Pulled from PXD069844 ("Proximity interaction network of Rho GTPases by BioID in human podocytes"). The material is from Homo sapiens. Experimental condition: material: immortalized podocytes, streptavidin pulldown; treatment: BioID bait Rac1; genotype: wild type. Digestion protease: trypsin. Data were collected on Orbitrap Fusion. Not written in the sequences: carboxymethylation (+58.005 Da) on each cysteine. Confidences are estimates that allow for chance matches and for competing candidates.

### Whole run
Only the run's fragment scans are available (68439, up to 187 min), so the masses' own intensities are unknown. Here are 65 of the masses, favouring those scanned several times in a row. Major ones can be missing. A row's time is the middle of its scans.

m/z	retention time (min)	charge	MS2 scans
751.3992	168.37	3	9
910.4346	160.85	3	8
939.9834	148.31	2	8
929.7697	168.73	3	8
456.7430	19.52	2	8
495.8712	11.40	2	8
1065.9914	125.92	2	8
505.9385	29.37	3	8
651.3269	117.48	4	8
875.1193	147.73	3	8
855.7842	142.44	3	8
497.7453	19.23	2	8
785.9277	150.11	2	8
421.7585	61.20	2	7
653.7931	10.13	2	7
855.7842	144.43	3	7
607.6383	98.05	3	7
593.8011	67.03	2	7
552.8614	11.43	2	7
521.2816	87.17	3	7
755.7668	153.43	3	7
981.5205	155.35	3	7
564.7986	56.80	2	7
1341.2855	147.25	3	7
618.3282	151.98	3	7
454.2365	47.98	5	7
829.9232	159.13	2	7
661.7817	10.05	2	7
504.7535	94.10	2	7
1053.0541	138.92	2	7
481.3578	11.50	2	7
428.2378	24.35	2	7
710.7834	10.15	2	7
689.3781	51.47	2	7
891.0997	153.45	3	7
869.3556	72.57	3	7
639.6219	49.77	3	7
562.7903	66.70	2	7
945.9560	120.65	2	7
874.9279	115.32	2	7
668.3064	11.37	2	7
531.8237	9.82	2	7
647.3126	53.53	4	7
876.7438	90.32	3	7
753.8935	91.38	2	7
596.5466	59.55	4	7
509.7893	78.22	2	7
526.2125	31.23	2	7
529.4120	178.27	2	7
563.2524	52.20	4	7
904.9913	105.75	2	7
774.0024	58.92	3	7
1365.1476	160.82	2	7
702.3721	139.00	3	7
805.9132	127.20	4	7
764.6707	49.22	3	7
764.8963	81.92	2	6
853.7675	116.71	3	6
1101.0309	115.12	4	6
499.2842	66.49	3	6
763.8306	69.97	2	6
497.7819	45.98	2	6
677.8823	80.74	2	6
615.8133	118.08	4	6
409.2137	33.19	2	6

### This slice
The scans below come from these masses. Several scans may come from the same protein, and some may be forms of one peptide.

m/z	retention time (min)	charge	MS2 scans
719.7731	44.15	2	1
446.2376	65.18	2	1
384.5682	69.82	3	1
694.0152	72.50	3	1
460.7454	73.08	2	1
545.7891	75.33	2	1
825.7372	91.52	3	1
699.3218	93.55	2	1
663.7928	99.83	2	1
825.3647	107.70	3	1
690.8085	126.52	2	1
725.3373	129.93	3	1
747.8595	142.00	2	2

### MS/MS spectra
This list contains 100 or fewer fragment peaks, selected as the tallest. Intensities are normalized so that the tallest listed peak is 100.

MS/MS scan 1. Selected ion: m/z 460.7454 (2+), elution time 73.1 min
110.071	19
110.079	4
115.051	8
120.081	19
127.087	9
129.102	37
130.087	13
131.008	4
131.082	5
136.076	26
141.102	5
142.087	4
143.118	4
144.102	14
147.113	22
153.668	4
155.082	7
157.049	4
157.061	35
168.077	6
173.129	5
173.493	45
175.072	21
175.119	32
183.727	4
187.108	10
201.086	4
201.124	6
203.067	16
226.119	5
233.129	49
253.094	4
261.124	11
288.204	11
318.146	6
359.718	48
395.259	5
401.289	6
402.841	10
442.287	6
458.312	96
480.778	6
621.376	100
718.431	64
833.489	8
Annotated peaks: y1 +R = 175.119, y2 +I = 288.204, y3 +I = 401.289, y4 +G = 458.312, y5 +Y = 621.376, y6 +P = 718.431, y6^2+ = 359.718, b2 +SD = 203.067, a2 = 175.072, internal PY-CO = 233.129, internal PY = 261.124, internal PYG = 318.146, Y immonium = 136.076
ID: SDPYGIIR (confident)
Source protein: Extended synaptotagmin-2 (ESYT2, A0FGR8)

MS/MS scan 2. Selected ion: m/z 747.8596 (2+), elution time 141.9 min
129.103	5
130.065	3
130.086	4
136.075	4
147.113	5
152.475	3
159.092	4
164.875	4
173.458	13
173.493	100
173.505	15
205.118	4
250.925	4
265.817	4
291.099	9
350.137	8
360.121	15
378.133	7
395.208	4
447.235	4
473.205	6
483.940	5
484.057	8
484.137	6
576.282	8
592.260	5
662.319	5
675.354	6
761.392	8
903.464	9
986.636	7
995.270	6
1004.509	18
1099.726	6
Annotated peaks: y1 +K = 147.113, y3 +HY = 447.235, y4 +E = 576.282, y5 +V = 675.354, y7 +DL = 903.464, y8 +T = 1004.509, b2 +(+27.99)-FD = 291.099, b3 +S = 378.133, b5 +LT = 592.260, y1-H2O = 129.103, y1-NH3 = 130.086, b3-H2O = 360.121, b4-H2O = 473.205, a3 = 350.137, Y immonium = 136.075
ID: (+27.99)-FDSLTDLVEHYK (probable)
Source protein: Tyrosine-protein phosphatase non-receptor type 11 (PTPN11, Q06124)

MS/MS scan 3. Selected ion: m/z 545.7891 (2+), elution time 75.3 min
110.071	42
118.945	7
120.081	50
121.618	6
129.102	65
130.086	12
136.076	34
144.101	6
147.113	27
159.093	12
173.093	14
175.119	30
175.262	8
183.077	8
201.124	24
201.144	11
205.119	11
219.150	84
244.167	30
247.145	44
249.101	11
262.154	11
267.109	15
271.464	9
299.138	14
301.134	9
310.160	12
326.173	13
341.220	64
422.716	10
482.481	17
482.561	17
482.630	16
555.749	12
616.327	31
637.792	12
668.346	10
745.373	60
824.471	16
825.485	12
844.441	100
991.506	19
Annotated peaks: y1 +R = 175.119, y2 +S = 262.154, y3 +K(+226.08) = 616.327, y4 +E = 745.373, y5 +V = 844.441, y5^2+ = 422.716, y6 +F = 991.506, b2 +VF = 247.145, a2 = 219.150, F immonium = 120.081
ID: VFVEK(+226.08)SR (probable)
Source protein: Transmembrane protein 237 (TMEM237, Q96Q45)

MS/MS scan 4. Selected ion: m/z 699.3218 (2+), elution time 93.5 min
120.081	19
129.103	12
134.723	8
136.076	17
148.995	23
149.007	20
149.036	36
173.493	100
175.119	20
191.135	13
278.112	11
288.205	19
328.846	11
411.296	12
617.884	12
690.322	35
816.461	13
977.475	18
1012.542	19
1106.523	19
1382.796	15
Annotated peaks: y1 +R = 175.119, y2 +L = 288.205, y7 = 816.461, y8 +C = 977.475, y9 +E = 1106.523, precursor-H2O^2+ = 690.322, Y immonium = 136.076
ID: QYECSLEQALR (confident)
Source protein: Protein phosphatase Slingshot homolog 3 (SSH3, Q8TE77)

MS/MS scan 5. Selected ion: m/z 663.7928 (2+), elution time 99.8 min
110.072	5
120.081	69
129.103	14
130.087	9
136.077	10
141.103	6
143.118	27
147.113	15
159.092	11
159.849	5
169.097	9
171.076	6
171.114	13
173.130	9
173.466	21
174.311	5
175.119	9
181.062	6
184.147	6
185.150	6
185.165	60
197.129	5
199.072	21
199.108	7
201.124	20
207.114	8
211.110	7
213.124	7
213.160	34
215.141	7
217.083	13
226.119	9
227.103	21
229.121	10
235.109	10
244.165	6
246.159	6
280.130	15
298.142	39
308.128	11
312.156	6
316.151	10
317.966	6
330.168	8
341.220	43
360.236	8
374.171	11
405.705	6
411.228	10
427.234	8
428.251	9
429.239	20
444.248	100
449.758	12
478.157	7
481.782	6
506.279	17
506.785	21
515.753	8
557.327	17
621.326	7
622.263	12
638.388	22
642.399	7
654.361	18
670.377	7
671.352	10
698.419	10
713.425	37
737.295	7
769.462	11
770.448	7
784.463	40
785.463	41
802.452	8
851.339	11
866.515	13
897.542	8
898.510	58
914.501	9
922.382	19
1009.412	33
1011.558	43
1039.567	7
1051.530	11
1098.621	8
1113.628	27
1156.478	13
Annotated peaks: y1 +K = 147.113, y2 +C = 308.128, y4 +WQ = 622.263, y5 +D = 737.295, y6 +N = 851.339, y7 +A = 922.382, y8 +S = 1009.412, y9 +F = 1156.478, b2 +GL = 171.114, y1-H2O = 129.103, y1-NH3 = 130.087, a2 = 143.118, F immonium = 120.081, W immonium = 159.092
ID: GLFSANDWQCK (confident)
Source protein: Zinc finger Ran-binding domain-containing protein 2 (ZRANB2, O95218)
Looks chimeric with: ESVPEFPLSPPK, 2+, precursor 663.85. Ions: b2 = 217.083, y2 = 244.165, b3 = 316.151, y3 = 341.220, y4 = 428.251, y6 = 638.388, y7 = 785.463, y8 = 914.501, y9 = 1011.558

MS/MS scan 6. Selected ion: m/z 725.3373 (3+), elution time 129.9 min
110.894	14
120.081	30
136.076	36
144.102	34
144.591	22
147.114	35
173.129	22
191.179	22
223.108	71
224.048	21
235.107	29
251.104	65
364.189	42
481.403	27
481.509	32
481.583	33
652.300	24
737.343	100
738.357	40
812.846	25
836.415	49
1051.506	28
Annotated peaks: y5 = 737.343, y6 +V = 836.415, y8 +NT = 1051.506, b2 +SY = 251.104, b3 +I = 364.189, a2 = 223.108, F immonium = 120.081, Y immonium = 136.076
ID: SYIATQGCLQNTVNDFWR (probable)
Source protein: Tyrosine-protein phosphatase non-receptor type 11 (PTPN11, Q06124)

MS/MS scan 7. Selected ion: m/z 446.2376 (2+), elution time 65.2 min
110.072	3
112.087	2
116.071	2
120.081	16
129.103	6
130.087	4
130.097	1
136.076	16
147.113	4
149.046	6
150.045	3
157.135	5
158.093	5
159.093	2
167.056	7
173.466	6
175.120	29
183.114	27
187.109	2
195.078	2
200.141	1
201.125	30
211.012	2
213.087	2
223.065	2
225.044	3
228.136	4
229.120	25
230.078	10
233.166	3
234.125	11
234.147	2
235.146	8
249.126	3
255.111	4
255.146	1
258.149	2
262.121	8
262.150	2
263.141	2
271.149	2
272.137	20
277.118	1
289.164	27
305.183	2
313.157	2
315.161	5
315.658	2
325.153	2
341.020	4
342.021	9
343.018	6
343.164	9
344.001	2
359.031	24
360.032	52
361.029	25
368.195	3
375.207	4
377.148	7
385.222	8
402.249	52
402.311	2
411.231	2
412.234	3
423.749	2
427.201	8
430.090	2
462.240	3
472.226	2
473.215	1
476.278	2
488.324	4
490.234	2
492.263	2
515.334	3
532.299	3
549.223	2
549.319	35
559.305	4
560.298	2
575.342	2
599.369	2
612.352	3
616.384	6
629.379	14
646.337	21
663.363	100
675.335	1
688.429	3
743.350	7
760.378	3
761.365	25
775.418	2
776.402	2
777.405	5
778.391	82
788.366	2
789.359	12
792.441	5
Annotated peaks: y1 +R = 175.120, y2 +N = 289.164, y3 +L = 402.249, y4 +F = 549.319, y5 +N = 663.363, y6 +D = 778.391, b2 +ID = 229.120, b3 +N = 343.164, b4 +F = 490.234, y1-NH3 = 158.093, y2-NH3 = 272.137, y3-NH3 = 385.222, y5-NH3 = 646.337, y6-H2O = 760.378, y6-NH3 = 761.365, b3-H2O = 325.153, b4-H2O = 472.226, a2 = 201.125, a4 = 462.240, internal LN-CO = 200.141, internal LN = 228.136, internal DN = 230.078, internal NF-CO = 234.125, internal NF = 262.121, internal NFL = 375.207, internal DNF = 377.148, R-NH3 immonium = 112.087, F immonium = 120.081
ID: IDNFLNR (possible); LDNFINR (possible)
The sequence fits with Ile and with Leu.
Source protein: Rho-associated protein kinase 2 (ROCK2, O75116)

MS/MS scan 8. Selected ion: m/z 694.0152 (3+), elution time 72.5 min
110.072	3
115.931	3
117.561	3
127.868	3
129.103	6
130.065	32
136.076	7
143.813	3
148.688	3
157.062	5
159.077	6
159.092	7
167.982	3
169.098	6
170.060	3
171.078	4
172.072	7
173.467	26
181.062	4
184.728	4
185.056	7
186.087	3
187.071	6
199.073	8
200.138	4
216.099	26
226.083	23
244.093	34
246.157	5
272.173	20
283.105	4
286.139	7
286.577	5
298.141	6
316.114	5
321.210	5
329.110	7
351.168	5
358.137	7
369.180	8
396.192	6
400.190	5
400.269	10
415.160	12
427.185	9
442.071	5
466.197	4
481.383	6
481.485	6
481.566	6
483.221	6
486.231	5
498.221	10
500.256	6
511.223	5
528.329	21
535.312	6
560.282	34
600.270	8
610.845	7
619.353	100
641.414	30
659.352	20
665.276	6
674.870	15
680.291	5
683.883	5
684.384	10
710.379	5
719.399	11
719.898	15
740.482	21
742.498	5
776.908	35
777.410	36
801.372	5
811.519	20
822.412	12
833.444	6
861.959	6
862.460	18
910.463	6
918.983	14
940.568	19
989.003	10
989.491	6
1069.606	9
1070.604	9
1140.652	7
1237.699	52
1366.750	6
Annotated peaks: y2 +PR = 272.173, y3 +K = 400.269, y4 +Q = 528.329, y5 +I = 641.414, y5^2+ = 321.210, y6 +V = 740.482, y7 +A = 811.519, y8 +E = 940.568, y9 +E = 1069.606, y9^2+ = 535.312, y10 +A = 1140.652, y11 +P = 1237.699, y11^2+ = 619.353, y12 +E = 1366.750, y12^2+ = 683.883, y13^2+ +A = 719.399, y14^2+ +D = 776.908, y15^2+ +I = 833.444, y16^2+ +G = 861.959, y17^2+ +N = 918.983, b2 +NE = 244.093, b3 +N = 358.137, b4 +G = 415.160, y11-NH3^2+ = 610.845, y12-H2O^2+ = 674.870, y13-H2O^2+ = 710.379, y17-NH3^2+ = 910.463, b2-H2O = 226.083, b5-NH3 = 511.223, a2 = 216.099, internal DA-CO = 159.077, internal PA = 169.098, internal NG = 172.072, internal DA = 187.071, internal AEP = 298.141, internal DAE = 316.114, internal AEPA = 369.180, internal EPAE = 427.185, internal PAEEA = 498.221, y13^2+ 13C = 719.898, y14^2+ 13C = 777.410, y9 13C = 1070.604
ID: NENGIDAEPAEEAVIQKPR (confident)
Source protein: Transmembrane protein 237 (TMEM237, Q96Q45)

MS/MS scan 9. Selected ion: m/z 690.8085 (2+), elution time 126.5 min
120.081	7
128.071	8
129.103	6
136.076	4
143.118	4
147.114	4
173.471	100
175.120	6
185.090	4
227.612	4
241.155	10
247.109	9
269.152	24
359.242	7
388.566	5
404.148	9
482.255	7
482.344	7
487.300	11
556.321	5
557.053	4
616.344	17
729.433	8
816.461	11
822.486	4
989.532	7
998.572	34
Annotated peaks: y1 +R = 175.120, y3 +AL = 359.242, y4 +Q = 487.300, y5 +E = 616.344, y6 +L = 729.433, y7 +S = 816.461, b3 +(-17.03)-QYE = 404.148, a2 = 247.109, Y immonium = 136.076
ID: (-17.03)-QYECSLEQALR (confident)
Source protein: Protein phosphatase Slingshot homolog 3 (SSH3, Q8TE77)

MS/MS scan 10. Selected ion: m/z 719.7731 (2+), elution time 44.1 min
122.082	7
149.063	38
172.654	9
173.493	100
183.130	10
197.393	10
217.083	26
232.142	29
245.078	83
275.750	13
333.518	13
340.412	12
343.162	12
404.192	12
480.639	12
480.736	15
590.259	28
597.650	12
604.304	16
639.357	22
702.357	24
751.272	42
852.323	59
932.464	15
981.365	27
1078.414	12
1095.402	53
Annotated peaks: y2 +GR = 232.142, y4 +GD = 404.192, y6 +GE = 590.259, y7 +C = 751.272, y8 +T = 852.323, y9 +E = 981.365, y10 +N = 1095.402, b2 +DE = 245.078, a2 = 217.083, internal EVN = 343.162
ID: DEVNETCGEGDGR (confident)
Source protein: Arf-GAP with GTPase, ANK repeat and PH domain-containing protein 1 (AGAP1, Q9UPQ3)

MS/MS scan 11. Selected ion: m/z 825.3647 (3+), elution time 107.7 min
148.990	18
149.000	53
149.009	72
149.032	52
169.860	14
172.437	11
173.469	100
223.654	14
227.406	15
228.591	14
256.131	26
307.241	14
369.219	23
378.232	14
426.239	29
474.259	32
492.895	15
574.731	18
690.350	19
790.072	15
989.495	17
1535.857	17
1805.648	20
Annotated peaks: y4 = 474.259, b3 +(+27.99)-GAV = 256.131, b4 +L = 369.219, b5 +G = 426.239
ID: (+27.99)-GAVLGLQDGGDNDDAAEASSEPTEK (possible)
Source protein: Protein phosphatase Slingshot homolog 3 (SSH3, Q8TE77), if the peptide is right

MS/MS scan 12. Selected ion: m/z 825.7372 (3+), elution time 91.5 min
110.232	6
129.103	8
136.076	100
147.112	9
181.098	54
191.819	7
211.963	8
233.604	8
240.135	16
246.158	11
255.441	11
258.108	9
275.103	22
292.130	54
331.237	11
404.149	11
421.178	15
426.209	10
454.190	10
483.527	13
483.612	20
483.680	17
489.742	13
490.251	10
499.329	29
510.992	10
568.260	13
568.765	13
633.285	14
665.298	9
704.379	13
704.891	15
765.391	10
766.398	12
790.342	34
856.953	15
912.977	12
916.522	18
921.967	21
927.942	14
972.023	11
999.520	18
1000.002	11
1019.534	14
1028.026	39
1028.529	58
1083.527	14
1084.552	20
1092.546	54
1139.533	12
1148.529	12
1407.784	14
Annotated peaks: y1 +K = 147.112, y3 +AI = 331.237, y5 +PA = 499.329, y10 = 916.522, y12^2+ +HK(+226.08) = 704.379, y15^2+ +SAF = 856.953, y18^2+ +GVE = 999.520, y19^2+ +G = 1028.026, y20^2+ +E = 1092.546, b2 +YQ = 292.130, b3 +E = 421.178, y1-H2O = 129.103, y16-NH3^2+ = 912.977, y19-NH3^2+ = 1019.534, y20-H2O^2+ = 1083.527, b2-NH3 = 275.103, b3-NH3 = 404.149, internal APA = 240.135, Y immonium = 136.076, y19^2+ 13C = 1028.529
ID: YQEGGVESAFHK(+226.08)TSTGAPAAIK (unlikely)
Source protein: Macrophage-capping protein (CAPG, P40121), if the peptide is right

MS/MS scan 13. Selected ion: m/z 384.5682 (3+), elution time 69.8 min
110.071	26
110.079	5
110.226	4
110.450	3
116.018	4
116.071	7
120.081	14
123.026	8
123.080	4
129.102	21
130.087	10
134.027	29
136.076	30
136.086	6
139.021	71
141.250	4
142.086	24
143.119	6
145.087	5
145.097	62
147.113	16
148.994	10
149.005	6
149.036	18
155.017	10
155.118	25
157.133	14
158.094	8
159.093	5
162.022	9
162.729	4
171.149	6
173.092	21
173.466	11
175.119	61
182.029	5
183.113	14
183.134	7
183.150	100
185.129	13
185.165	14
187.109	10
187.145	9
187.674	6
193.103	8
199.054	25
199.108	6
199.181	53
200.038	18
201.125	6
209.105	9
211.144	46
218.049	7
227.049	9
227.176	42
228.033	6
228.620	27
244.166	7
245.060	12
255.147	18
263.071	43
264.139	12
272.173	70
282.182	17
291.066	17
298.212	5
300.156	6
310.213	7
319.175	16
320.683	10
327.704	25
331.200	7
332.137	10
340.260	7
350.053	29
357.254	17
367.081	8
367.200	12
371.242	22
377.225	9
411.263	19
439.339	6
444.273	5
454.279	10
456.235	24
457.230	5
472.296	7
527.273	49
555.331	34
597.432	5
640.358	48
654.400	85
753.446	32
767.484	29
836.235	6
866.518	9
Annotated peaks: y1 +R = 175.119, y3 +GS = 319.175, y4 +H = 456.235, y4^2+ = 228.620, y5 +A = 527.273, y5^2+ = 264.139, y6 +L = 640.358, y6^2+ = 320.683, y7 +L = 753.446, y7^2+ = 377.225, y8 +L = 866.518, b2 +TA = 173.092, y1-NH3 = 158.094, a2 = 145.097, internal AIL = 298.212, internal ILL = 340.260, H immonium = 110.071
ID: TAILLLAHGSR (confident)
Source protein: Arf-GAP with GTPase, ANK repeat and PH domain-containing protein 1 (AGAP1, Q9UPQ3) (or a close relative)

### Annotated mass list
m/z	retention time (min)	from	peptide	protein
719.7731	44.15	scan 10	DEVNETCGEGDGR	AGAP1
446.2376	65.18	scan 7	IDNFLNR (I or L uncertain)	ROCK2
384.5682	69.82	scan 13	TAILLLAHGSR	AGAP1 (or a close relative)
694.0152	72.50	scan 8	NENGIDAEPAEEAVIQKPR	TMEM237
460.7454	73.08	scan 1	SDPYGIIR	ESYT2
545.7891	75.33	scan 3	VFVEK(+226.08)SR	TMEM237
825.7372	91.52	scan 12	YQEGGVESAFHK(+226.08)TSTGAPAAIK (only a guess)	CAPG, if the peptide is right
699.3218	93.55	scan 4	QYECSLEQALR	SSH3
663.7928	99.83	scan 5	GLFSANDWQCK	ZRANB2
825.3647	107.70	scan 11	(+27.99)-GAVLGLQDGGDNDDAAEASSEPTEK (only a guess)	SSH3, if the peptide is right
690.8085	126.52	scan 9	(-17.03)-QYECSLEQALR	SSH3
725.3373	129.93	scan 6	SYIATQGCLQNTVNDFWR	PTPN11
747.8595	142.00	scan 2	(+27.99)-FDSLTDLVEHYK	PTPN11

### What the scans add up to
- Scans 2 and 6: 2 peptides of Tyrosine-protein phosphatase non-receptor type 11 (PTPN11, Q06124). These scans cover residues 187-198 and 326-343 of its 593 residues.
- Scans 3 and 8: 2 peptides of Transmembrane protein 237 (TMEM237, Q96Q45). These scans cover residues 110-128 and 179-185 of its 408 residues.
- Scans 10 and 13: 2 peptides of Arf-GAP with GTPase, ANK repeat and PH domain-containing protein 1 (AGAP1, Q9UPQ3). These scans cover residues 747-770 of its 857 residues. 1 of the peptides could also come from a close relative.